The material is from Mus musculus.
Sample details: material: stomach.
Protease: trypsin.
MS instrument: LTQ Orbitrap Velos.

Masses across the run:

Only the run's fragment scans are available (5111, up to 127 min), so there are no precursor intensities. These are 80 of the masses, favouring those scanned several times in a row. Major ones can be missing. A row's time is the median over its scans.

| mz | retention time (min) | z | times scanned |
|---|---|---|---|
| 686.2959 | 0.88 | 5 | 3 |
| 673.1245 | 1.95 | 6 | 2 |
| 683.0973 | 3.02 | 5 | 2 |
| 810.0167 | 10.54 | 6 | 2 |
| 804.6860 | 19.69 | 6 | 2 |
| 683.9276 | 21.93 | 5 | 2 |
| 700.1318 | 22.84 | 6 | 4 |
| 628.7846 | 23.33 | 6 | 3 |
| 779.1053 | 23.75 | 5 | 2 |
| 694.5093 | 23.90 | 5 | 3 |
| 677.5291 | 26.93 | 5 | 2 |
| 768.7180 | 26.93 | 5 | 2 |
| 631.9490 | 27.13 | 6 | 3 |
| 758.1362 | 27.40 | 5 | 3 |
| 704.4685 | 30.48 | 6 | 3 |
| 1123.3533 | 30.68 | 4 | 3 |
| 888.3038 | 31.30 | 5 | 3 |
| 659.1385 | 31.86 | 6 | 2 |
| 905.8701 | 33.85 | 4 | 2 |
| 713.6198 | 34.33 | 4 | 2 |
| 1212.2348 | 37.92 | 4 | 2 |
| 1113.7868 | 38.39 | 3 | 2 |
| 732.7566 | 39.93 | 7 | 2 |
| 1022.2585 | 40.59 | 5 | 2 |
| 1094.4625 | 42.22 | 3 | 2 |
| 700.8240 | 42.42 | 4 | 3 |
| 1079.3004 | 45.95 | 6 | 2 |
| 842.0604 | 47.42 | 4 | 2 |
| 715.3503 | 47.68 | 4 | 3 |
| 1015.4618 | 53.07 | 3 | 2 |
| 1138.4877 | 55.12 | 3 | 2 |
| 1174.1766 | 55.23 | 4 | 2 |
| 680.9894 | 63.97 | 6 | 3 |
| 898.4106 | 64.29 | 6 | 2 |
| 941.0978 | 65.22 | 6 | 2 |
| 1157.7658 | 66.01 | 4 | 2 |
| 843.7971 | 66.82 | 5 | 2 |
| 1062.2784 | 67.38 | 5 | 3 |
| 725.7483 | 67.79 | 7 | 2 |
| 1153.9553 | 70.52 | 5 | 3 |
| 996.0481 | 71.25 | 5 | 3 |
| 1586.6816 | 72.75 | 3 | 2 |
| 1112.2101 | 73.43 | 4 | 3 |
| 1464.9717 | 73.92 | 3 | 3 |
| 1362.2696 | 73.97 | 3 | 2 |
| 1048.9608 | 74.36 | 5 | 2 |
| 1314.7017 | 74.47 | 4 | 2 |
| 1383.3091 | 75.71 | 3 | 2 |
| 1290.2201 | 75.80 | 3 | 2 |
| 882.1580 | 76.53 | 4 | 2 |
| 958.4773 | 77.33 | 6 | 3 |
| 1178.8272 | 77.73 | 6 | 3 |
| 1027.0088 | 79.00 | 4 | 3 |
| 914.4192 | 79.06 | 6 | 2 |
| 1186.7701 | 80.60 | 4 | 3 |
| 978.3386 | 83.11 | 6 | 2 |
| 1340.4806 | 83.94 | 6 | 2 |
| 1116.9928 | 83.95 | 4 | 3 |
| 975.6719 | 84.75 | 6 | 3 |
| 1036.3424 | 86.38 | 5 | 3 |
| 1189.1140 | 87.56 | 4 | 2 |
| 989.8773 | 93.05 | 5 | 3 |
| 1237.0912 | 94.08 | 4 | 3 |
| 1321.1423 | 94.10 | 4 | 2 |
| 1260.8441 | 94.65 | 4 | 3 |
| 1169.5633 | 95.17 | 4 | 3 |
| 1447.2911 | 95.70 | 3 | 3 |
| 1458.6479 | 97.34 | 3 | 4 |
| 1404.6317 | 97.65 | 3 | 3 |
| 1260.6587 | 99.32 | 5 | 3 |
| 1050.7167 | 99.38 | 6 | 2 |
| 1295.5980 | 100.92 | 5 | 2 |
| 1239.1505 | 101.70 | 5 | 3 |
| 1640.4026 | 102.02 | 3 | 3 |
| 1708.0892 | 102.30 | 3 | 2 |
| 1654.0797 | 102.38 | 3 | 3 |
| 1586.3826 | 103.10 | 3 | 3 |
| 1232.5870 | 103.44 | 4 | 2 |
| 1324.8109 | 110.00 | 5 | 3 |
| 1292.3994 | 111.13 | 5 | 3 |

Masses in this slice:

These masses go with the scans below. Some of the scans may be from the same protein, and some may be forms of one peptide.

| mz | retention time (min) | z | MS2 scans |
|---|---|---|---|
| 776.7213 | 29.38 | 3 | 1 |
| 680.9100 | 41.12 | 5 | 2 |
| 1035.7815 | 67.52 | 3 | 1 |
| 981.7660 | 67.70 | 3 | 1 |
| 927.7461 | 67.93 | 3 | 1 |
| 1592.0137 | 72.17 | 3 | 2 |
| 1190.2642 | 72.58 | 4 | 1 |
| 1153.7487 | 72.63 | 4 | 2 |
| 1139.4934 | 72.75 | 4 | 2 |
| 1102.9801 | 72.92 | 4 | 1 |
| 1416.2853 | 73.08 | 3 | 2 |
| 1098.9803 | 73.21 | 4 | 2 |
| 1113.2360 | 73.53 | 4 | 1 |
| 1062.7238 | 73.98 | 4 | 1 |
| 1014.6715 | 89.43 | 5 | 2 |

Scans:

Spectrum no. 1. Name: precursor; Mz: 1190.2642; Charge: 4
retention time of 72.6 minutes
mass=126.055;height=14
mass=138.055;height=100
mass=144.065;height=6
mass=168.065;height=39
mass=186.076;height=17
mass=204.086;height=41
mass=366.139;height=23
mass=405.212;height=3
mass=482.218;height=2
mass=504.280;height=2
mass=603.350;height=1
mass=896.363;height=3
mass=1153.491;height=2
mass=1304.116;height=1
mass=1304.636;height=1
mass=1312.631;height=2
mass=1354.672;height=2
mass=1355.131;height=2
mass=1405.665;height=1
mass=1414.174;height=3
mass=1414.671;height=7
Best hit: YIQVVYLHNNNISAVGQNDFC(cam)R carrying about 2134 Da of N-glycan of unsettled composition (probable, 90%)
From: Decorin (Dcn, P28654)
Fragment assignments:
ion	m/z
oxonium HexNAc fragment	138.055
oxonium HexNAc	204.086
oxonium HexNAc-2H2O	168.065
oxonium HexHexNAc	366.139
oxonium HexNAc-H2O	186.076
Y1^2 M+1	1414.671
oxonium HexNAc fragment	144.065
Y1^2	1414.174
y7	896.363
b3	405.212
b4	504.280
y3	482.218
y10	1153.491
Y0^2	1312.631
b5	603.350

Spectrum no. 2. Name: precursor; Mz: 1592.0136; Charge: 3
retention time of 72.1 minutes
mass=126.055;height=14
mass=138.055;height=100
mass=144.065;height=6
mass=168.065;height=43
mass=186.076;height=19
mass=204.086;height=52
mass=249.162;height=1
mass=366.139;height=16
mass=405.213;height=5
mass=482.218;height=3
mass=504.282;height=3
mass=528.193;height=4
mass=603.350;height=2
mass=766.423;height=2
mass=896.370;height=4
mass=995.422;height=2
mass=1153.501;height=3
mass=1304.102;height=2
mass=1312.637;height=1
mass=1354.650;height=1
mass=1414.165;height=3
Best hit: YIQVVYLHNNN(HexNAc5Hex7)ISAVGQNDFC(cam)R (probable, 90%)
From: Decorin (Dcn, P28654)
Fragment assignments:
ion	m/z
oxonium HexNAc fragment	138.055
oxonium HexNAc	204.086
oxonium HexNAc-2H2O	168.065
oxonium HexNAc-H2O	186.076
oxonium HexHexNAc	366.139
oxonium HexNAc fragment	144.065
b3	405.213
y7	896.370
oxonium Hex2HexNAc	528.193
y10	1153.501
b4	504.282
Y1^2	1414.165
y3	482.218
b5	603.350
b6	766.423
y8	995.422
a2	249.162
Y0^2	1312.637

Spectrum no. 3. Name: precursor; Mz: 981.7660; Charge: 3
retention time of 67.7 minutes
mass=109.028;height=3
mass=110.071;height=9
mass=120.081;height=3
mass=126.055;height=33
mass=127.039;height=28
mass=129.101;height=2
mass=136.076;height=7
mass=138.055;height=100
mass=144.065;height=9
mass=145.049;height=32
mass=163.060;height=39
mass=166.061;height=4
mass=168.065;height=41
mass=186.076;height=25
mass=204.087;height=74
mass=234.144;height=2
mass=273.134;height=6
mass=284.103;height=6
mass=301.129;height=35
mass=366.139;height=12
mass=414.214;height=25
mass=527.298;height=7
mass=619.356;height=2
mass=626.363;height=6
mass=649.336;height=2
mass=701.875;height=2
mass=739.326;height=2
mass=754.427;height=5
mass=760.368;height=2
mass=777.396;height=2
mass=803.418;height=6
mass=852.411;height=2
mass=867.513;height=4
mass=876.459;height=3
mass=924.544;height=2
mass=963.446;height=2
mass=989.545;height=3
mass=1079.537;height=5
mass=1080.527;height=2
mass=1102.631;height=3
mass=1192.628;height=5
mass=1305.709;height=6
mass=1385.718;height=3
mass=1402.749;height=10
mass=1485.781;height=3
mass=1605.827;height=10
Best hit: YHIIVQLGNMSK carrying about 1541 Da of N-glycan of unsettled composition (probable, 90%)
From: Sortilin-related receptor (Sorl1, O88307)
Fragment assignments:
ion	m/z
oxonium HexNAc fragment	138.055
oxonium HexNAc	204.087
oxonium HexNAc-2H2O	168.065
b2	301.129
oxonium HexNAc-H2O	186.076
b3	414.214
oxonium HexHexNAc	366.139
Y1	1605.827
Y0	1402.749
oxonium HexNAc fragment	144.065
immonium H	110.071
b4	527.298
immonium Y	136.076
Y1^2	803.418
b5	626.363
a2	273.134
b6	754.427
b7	867.513
y9	989.545
y8	876.459
y10	1102.631
Y0^2	701.875
y7-NH3	760.368
b8	924.544
y7	777.396
y6	649.336
y2	234.144
y1-H2O	129.101

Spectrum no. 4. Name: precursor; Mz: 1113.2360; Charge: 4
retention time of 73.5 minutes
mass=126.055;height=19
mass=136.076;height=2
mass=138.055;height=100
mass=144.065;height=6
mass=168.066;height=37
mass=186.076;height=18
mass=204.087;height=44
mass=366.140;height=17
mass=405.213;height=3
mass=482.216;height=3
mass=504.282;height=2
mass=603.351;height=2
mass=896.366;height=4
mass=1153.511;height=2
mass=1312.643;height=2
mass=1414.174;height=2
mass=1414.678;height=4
Best hit: YIQVVYLHNNN(HexNAc5Hex5)ISAVGQNDFC(cam)R (probable, 90%)
From: Decorin (Dcn, P28654)
Fragment assignments:
ion	m/z
oxonium HexNAc fragment	138.055
oxonium HexNAc	204.087
oxonium HexNAc-2H2O	168.066
oxonium HexNAc-H2O	186.076
oxonium HexHexNAc	366.140
oxonium HexNAc fragment	144.065
y7	896.366
Y1^2 M+1	1414.678
b3	405.213
y3	482.216
immonium Y	136.076
y10	1153.511
b4	504.282
Y1^2	1414.174
b5	603.351
Y0^2	1312.643

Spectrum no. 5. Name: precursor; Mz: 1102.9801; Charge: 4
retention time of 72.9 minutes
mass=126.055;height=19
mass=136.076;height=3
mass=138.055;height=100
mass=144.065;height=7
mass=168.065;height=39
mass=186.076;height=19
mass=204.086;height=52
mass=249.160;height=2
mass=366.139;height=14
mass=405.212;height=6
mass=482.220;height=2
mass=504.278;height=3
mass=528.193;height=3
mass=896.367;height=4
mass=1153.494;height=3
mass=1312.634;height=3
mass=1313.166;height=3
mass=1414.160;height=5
Best hit: YIQVVYLHNNN(HexNAc4Hex6)ISAVGQNDFC(cam)R (probable, 90%)
From: Decorin (Dcn, P28654)
Fragment assignments:
ion	m/z
oxonium HexNAc fragment	138.055
oxonium HexNAc	204.086
oxonium HexNAc-2H2O	168.065
oxonium HexNAc-H2O	186.076
oxonium HexHexNAc	366.139
oxonium HexNAc fragment	144.065
b3	405.212
Y1^2	1414.160
y7	896.367
oxonium Hex2HexNAc	528.193
Y0^2	1312.634
b4	504.278
immonium Y	136.076
y10	1153.494
y3	482.220
a2	249.160

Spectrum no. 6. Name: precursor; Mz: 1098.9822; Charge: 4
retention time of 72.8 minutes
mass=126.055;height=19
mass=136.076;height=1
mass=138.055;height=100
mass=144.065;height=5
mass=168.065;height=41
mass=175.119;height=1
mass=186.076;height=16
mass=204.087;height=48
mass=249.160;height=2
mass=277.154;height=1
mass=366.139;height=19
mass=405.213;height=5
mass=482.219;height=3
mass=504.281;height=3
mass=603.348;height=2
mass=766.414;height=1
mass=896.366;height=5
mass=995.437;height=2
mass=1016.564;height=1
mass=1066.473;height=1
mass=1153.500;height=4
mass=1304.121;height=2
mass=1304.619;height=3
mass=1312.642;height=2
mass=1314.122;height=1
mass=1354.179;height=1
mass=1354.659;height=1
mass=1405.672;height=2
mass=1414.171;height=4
Best hit: YIQVVYLHNNNISAVGQNDFC(cam)R, glycosylated (about 1769 Da of glycan, composition uncertain) (probable, 90%)
From: Decorin (Dcn, P28654)
Fragment assignments:
ion	m/z
oxonium HexNAc fragment	138.055
oxonium HexNAc	204.087
oxonium HexNAc-2H2O	168.065
oxonium HexHexNAc	366.139
oxonium HexNAc-H2O	186.076
y7	896.366
oxonium HexNAc fragment	144.065
b3	405.213
Y1^2	1414.171
y10	1153.500
b4	504.281
y3	482.219
b5	603.348
Y0^2	1312.642
y8	995.437
a2	249.160
b6	766.414
y9	1066.473
immonium Y	136.076
y1	175.119
b2	277.154
b8	1016.564

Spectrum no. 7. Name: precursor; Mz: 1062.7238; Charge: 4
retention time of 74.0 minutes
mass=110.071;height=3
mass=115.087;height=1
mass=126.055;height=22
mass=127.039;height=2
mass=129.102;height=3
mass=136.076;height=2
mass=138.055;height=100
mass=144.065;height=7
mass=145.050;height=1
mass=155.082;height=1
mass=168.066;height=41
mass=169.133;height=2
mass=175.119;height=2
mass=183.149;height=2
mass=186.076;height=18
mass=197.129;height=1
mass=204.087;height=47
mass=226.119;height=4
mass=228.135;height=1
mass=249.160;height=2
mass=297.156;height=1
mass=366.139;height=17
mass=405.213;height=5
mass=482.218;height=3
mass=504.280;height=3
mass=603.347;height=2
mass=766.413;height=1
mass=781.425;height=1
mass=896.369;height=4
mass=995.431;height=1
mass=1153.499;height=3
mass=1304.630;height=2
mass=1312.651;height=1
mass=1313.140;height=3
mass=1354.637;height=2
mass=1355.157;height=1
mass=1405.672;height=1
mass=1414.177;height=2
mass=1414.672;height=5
Best hit: YIQVVYLHNNN(HexNAc4Hex5)ISAVGQNDFC(cam)R isolated at M+1 (probable, 90%)
From: Decorin (Dcn, P28654)
Fragment assignments:
ion	m/z
oxonium HexNAc fragment	138.055
oxonium HexNAc	204.087
oxonium HexNAc-2H2O	168.066
oxonium HexNAc-H2O	186.076
oxonium HexHexNAc	366.139
oxonium HexNAc fragment	144.065
Y1^2 M+1	1414.672
b3	405.213
y7	896.369
immonium H	110.071
y3	482.218
b4	504.280
y10	1153.499
immonium Y	136.076
Y1^2	1414.177
y1	175.119
b5	603.347
a2	249.160
b6	766.413
Y0^2	1312.651
y8	995.431
int(QV)	228.135

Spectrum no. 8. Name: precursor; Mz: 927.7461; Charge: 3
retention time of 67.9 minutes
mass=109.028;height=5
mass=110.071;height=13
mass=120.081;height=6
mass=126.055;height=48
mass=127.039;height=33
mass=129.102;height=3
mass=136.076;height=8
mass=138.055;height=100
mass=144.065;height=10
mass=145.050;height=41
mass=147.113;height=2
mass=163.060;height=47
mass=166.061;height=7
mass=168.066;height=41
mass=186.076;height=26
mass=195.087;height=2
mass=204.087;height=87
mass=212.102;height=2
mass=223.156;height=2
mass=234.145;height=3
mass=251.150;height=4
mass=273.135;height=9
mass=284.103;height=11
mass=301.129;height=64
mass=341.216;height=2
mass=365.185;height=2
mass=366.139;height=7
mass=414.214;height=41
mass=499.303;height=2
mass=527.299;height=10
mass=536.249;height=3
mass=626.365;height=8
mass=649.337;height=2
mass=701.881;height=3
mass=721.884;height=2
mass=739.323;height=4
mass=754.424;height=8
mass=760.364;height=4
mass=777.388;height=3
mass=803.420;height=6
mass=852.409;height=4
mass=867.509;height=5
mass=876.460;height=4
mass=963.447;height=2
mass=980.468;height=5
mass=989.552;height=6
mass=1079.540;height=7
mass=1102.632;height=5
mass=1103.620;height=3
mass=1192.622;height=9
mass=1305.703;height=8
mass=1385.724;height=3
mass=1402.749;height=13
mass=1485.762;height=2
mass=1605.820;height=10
Best hit: YHIIVQLGNMSK plus an N-glycan near 1378 Da; its composition is open (probable, 90%)
From: Sortilin-related receptor (Sorl1, O88307)
Fragment assignments:
ion	m/z
oxonium HexNAc fragment	138.055
oxonium HexNAc	204.087
b2	301.129
oxonium HexNAc-2H2O	168.066
b3	414.214
oxonium HexNAc-H2O	186.076
immonium H	110.071
Y0	1402.749
b4	527.299
Y1	1605.820
oxonium HexNAc fragment	144.065
a2	273.135
b6	754.424
b5	626.365
immonium Y	136.076
oxonium HexHexNAc	366.139
y9	989.552
Y1^2	803.420
y10	1102.632
b7	867.509
y8	876.460
y7-NH3	760.364
int(HI)	251.150
y7	777.388
y5	536.249
Y0^2	701.881
y2	234.145
y1-H2O	129.102
y6	649.337
y1	147.113
y3	365.185
int(HI-CO)	223.156
a4	499.303
int(IVQ)	341.216

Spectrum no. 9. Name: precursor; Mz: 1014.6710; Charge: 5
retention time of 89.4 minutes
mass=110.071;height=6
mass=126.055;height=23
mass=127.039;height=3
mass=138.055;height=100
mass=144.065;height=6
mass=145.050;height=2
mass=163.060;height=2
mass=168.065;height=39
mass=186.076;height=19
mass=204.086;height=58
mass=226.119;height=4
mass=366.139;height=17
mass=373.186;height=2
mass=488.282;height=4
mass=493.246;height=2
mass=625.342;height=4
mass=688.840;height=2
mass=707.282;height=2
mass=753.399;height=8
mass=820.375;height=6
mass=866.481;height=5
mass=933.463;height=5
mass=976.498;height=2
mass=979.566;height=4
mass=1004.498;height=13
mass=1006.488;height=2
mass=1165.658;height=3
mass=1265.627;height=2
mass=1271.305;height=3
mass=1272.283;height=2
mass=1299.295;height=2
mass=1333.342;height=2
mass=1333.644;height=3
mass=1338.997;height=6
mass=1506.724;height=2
Best hit: ERC(cam)GGFLIAPQFVMTAAHC(cam)N(HexNAc3Hex4)GSEISVILGAHNINK (probable, 90%)
From: Mast cell protease 2 (Mcpt2, P15119)
Fragment assignments:
ion	m/z
oxonium HexNAc fragment	138.055
oxonium HexNAc	204.086
oxonium HexNAc-2H2O	168.065
oxonium HexNAc-H2O	186.076
oxonium HexHexNAc	366.139
b9	1004.498
y7	753.399
oxonium HexNAc fragment	144.065
immonium H	110.071
b7	820.375
Y1^3	1338.997
b8	933.463
y8	866.481
int(PQ)	226.119
y4	488.282
y9	979.566
y5	625.342
y11	1165.658
Y0^3	1271.305
a9	976.498
int(PQF)	373.186
b12^2	688.840

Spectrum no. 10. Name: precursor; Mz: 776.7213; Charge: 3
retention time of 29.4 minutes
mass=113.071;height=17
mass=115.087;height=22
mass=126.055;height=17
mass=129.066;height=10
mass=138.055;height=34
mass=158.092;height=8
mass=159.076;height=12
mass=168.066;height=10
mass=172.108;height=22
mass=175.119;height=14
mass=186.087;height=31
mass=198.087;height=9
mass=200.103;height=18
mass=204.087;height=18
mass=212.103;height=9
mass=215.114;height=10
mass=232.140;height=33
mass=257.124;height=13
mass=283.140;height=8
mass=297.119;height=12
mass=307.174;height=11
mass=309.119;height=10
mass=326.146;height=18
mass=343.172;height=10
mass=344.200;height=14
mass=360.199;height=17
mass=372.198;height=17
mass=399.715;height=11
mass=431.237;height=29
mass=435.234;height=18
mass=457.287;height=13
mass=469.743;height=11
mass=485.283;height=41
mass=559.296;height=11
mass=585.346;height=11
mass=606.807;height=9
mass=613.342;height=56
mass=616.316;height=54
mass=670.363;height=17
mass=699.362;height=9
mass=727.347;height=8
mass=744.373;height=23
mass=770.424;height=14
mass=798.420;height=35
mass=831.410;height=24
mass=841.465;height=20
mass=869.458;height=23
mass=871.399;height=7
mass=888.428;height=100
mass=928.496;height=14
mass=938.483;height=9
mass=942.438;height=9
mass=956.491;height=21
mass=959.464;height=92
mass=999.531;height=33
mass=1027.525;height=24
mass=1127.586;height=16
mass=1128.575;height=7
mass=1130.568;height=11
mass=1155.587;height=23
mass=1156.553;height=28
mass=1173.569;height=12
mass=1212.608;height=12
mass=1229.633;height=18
Best hit: RSGALQGQASAQGRAGSQGQAQGR isolated at M+1 (possible, 50%) or RSGALQGQASAQ(deam)GRAGSQGQAQGR (unlikely, 35%)
Deamidation and a 13C precursor both add about 1 Da.
From: a variant or close relative of Truncated profilaggrin/filaggrin flaky tail mutant form (Flg, C1KG51), a common contaminant
Fragment assignments (best match):
ion	m/z
y9	888.428
y10	959.464
b6	613.342
y6	616.316
b5	485.283
b8	798.420
a11	999.531
y2	232.140
int(QG)	186.087
y4	431.237
b11	1027.525
y8	831.410
b9	869.458
y7	744.373
b12	1155.587
int(QA-CO)	172.108
b10	956.491
a9	841.465
int(QA)	200.103
b9^2	435.234
y3	360.199
b7	670.363
b4	372.198
a12	1127.586
a10	928.496
y1	175.119
a8	770.424
int(GQA)	257.124
a5	457.287
b13	1212.608
int(AS)	159.076
a6	585.346
b6^2	307.174
y5	559.296
b8^2	399.715
b10-H2O^2	469.743
y3-NH3	343.172
y2-NH3	215.114
int(GA)	129.066
y10-NH3	942.438
b10-H2O	938.483
b13^2	606.807
y1-NH3	158.092
y7-NH3	727.347
y9-NH3	871.399

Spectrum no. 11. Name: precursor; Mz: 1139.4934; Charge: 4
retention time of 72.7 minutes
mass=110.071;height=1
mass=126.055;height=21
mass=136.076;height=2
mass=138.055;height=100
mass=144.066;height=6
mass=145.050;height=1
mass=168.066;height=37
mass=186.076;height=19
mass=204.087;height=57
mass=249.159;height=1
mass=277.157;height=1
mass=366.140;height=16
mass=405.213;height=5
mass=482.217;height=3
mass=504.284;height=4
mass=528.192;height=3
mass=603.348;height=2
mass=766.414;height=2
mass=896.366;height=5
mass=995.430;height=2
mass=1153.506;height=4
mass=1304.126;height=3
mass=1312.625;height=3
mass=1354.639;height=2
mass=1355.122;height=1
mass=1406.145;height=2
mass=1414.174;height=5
Best hit: YIQVVYLHNNNISAVGQNDFC(cam)R carrying about 1931 Da of N-glycan of unsettled composition (probable, 90%)
From: Decorin (Dcn, P28654)
Fragment assignments:
ion	m/z
oxonium HexNAc fragment	138.055
oxonium HexNAc	204.087
oxonium HexNAc-2H2O	168.066
oxonium HexNAc-H2O	186.076
oxonium HexHexNAc	366.140
oxonium HexNAc fragment	144.066
y7	896.366
Y1^2	1414.174
b3	405.213
y10	1153.506
b4	504.284
oxonium Hex2HexNAc	528.192
Y0^2	1312.625
y3	482.217
y8	995.430
immonium Y	136.076
b5	603.348
b6	766.414
a2	249.159
b2	277.157
immonium H	110.071

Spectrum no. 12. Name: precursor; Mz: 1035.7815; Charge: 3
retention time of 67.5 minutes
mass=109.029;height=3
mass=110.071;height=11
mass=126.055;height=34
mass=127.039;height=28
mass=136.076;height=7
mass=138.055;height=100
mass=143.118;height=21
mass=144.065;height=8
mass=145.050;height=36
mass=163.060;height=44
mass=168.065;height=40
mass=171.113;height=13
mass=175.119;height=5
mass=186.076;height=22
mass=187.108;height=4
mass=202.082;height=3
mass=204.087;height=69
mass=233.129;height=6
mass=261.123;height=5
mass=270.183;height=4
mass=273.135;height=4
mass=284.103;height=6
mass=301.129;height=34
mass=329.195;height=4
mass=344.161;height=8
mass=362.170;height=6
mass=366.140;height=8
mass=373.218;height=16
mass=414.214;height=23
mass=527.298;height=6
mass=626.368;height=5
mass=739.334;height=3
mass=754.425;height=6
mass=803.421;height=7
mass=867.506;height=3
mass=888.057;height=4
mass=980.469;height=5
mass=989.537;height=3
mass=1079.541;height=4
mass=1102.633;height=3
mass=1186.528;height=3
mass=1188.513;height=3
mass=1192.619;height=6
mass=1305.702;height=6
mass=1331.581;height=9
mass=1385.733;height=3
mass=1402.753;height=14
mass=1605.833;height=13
Best hit: YHIIVQLGN(HexNAc2Hex8)MSK (probable, 90%)
From: Sortilin-related receptor (Sorl1, O88307)
Fragment assignments:
ion	m/z
oxonium HexNAc fragment	138.055
oxonium HexNAc	204.087
oxonium HexNAc-2H2O	168.065
b2	301.129
b3	414.214
oxonium HexNAc-H2O	186.076
int(LG-CO)	143.118
Y0	1402.753
Y1	1605.833
int(LG)	171.113
immonium H	110.071
oxonium HexHexNAc	366.140
oxonium HexNAc fragment	144.065
Y1^2	803.421
immonium Y	136.076
b6	754.425
b4	527.298
b5	626.368
a2	273.135
b7	867.506
y10	1102.633
y9	989.537

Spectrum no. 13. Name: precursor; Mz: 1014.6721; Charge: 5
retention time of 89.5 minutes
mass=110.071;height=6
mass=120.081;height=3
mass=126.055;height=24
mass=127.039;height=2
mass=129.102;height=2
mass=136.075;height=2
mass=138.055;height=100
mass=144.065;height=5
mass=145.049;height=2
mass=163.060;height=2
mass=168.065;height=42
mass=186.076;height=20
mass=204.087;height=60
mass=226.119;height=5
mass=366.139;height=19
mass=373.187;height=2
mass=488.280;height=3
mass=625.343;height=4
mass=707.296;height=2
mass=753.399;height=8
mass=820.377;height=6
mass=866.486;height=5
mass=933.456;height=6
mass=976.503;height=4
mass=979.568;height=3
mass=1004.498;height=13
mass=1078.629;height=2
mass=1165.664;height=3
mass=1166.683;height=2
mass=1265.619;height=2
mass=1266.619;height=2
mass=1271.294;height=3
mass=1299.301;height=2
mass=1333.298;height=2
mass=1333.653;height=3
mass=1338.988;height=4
Best hit: ERC(cam)GGFLIAPQFVMTAAHC(cam)N(HexNAc3Hex4)GSEISVILGAHNINK (probable, 90%)
From: Mast cell protease 2 (Mcpt2, P15119)
Fragment assignments:
ion	m/z
oxonium HexNAc fragment	138.055
oxonium HexNAc	204.087
oxonium HexNAc-2H2O	168.065
oxonium HexNAc-H2O	186.076
oxonium HexHexNAc	366.139
b9	1004.498
y7	753.399
b8	933.456
b7	820.377
immonium H	110.071
oxonium HexNAc fragment	144.065
y8	866.486
int(PQ)	226.119
y5	625.343
Y1^3	1338.988
a9	976.503
y9	979.568
y4	488.280
Y0^3	1271.294
y11	1165.664
immonium F	120.081
b6	707.296
y1-H2O	129.102
y10	1078.629
int(PQF)	373.187

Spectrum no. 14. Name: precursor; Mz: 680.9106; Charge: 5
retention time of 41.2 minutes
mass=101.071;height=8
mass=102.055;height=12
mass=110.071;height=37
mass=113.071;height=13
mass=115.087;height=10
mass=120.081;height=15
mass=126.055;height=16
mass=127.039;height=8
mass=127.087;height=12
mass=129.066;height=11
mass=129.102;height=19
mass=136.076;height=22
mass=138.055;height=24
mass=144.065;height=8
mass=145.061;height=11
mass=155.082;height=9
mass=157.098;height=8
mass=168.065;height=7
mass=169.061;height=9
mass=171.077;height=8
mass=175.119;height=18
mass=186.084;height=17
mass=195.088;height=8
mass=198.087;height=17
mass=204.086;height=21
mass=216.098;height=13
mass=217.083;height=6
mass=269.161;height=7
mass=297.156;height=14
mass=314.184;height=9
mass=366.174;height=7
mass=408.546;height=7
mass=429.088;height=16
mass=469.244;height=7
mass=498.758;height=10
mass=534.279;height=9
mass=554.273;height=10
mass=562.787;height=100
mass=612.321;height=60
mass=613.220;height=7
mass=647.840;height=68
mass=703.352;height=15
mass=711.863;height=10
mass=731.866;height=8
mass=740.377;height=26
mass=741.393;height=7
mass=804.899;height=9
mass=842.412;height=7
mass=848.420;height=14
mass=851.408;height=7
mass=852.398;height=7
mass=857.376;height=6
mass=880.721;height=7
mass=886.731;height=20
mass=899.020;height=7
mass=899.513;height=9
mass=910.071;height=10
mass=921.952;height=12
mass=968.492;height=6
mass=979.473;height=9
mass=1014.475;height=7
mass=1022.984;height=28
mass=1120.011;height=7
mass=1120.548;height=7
Best hit: RGVSGSQ(deam)ASDSEGHSDFSEGQAVGAHRQSGAGQR (likely, 75%) or RGVSGSQASDSEGHSDFSEGQAVGAHRQSGAGQR isolated at M+1 (unlikely, 15%)
Deamidation and a 13C precursor both add about 1 Da.
From: a variant or close relative of Truncated profilaggrin/filaggrin flaky tail mutant form (Flg, C1KG51), a common contaminant
Fragment assignments (best match):
ion	m/z
y11^2	562.787
y13^2	647.840
y12^2	612.321
immonium H	110.071
y20^2	1022.984
y15^2	740.377
int(GV-CO)	129.102
y1	175.119
int(QS-H2O)	198.087
y7	703.352
immonium F	120.081
y17^2	848.420
int(QS)	216.098
y18^2	921.952
immonium E	102.055
int(GA)	129.066
int(SG)	145.061
y9^2	498.758
y14^2	711.863
y27^3	910.071
y11-NH3^2	554.273
y10^2	534.279
y19^2	979.473
y16^2	804.899
y15-NH3^2	731.866
int(GH)	195.088
int(GV)	157.098
immonium Q	101.071
y8-NH3	842.412
y22^2	1120.011
y20-NH3^2	1014.475
y12^3	408.546
int(SQ(deam))	217.083
y25^3	857.376

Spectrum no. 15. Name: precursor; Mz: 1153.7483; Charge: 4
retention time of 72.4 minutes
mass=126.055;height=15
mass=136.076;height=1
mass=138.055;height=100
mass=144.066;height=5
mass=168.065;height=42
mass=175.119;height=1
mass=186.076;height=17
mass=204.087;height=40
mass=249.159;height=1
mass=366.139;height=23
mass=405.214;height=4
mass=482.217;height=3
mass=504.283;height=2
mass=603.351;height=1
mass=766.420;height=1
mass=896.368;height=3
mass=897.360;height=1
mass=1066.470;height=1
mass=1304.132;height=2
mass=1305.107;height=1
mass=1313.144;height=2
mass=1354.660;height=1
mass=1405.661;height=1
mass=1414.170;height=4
Best hit: unidentified

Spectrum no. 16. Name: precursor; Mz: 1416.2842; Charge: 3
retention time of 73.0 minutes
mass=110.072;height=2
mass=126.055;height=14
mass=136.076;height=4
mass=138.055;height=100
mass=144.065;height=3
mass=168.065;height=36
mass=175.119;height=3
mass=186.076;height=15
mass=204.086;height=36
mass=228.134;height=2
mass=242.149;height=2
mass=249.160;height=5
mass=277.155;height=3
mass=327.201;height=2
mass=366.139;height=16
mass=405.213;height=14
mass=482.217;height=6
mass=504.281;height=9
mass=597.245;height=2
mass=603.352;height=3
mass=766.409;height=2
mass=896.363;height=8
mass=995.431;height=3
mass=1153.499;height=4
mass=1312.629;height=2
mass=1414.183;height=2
Best hit: YIQVVYLHNNN(HexNAc4Hex5)ISAVGQNDFC(cam)R (probable, 90%)
From: Decorin (Dcn, P28654)
Fragment assignments:
ion	m/z
oxonium HexNAc fragment	138.055
oxonium HexNAc	204.086
oxonium HexNAc-2H2O	168.065
oxonium HexHexNAc	366.139
oxonium HexNAc-H2O	186.076
b3	405.213
b4	504.281
y7	896.363
y3	482.217
a2	249.160
y10	1153.499
immonium Y	136.076
oxonium HexNAc fragment	144.065
b5	603.352
y8	995.431
y1	175.119
b2	277.155
int(QVV)	327.201
int(QV)	228.134
Y0^2	1312.629
int(IQ)	242.149
Y1^2	1414.183
immonium H	110.072
y4	597.245
b6	766.409

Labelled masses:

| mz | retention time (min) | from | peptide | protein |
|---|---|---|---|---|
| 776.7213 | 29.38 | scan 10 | RSGALQGQASAQGRAGSQGQAQGR isolated at M+1 (uncertain) | a variant or close relative of Flg, a contaminant |
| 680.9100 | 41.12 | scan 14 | RGVSGSQ(deam)ASDSEGHSDFSEGQAVGAHRQSGAGQR (uncertain) | a variant or close relative of Flg, a contaminant |
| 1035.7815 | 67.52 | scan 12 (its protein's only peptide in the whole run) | YHIIVQLGN(HexNAc2Hex8)MSK | Sorl1 (rests on one peptide) |
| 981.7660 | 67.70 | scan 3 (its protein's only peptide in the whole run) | YHIIVQLGNMSK with an N-glycan of about 1541 Da, composition not settled | Sorl1 (rests on one peptide) |
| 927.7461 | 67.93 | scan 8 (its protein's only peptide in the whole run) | YHIIVQLGNMSK carrying about 1378 Da of N-glycan of unsettled composition | Sorl1 (rests on one peptide) |
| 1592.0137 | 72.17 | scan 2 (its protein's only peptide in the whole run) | YIQVVYLHNNN(HexNAc5Hex7)ISAVGQNDFC(cam)R | Dcn (rests on one peptide) |
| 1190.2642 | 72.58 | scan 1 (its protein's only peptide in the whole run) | YIQVVYLHNNNISAVGQNDFC(cam)R with an N-glycan of about 2134 Da, composition not settled | Dcn (rests on one peptide) |
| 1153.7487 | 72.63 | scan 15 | no label | - |
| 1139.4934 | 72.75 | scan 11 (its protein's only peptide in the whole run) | YIQVVYLHNNNISAVGQNDFC(cam)R carrying about 1931 Da of N-glycan of unsettled composition | Dcn (rests on one peptide) |
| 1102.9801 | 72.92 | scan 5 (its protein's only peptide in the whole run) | YIQVVYLHNNN(HexNAc4Hex6)ISAVGQNDFC(cam)R | Dcn (rests on one peptide) |
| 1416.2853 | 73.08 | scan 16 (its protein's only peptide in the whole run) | YIQVVYLHNNN(HexNAc4Hex5)ISAVGQNDFC(cam)R | Dcn (rests on one peptide) |
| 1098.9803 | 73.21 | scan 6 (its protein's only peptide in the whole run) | YIQVVYLHNNNISAVGQNDFC(cam)R plus an N-glycan near 1769 Da; its composition is open | Dcn (rests on one peptide) |
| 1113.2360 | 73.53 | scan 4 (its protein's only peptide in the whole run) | YIQVVYLHNNN(HexNAc5Hex5)ISAVGQNDFC(cam)R | Dcn (rests on one peptide) |
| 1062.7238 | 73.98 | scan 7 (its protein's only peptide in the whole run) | YIQVVYLHNNN(HexNAc4Hex5)ISAVGQNDFC(cam)R isolated at M+1 | Dcn (rests on one peptide) |
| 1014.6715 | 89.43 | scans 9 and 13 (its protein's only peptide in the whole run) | ERC(cam)GGFLIAPQFVMTAAHC(cam)N(HexNAc3Hex4)GSEISVILGAHNINK | Mcpt2 (rests on one peptide) |

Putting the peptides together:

- Scans 10 and 14: 2 peptides of Truncated profilaggrin/filaggrin flaky tail mutant form (Flg, C1KG51), a common contaminant or of its close relatives.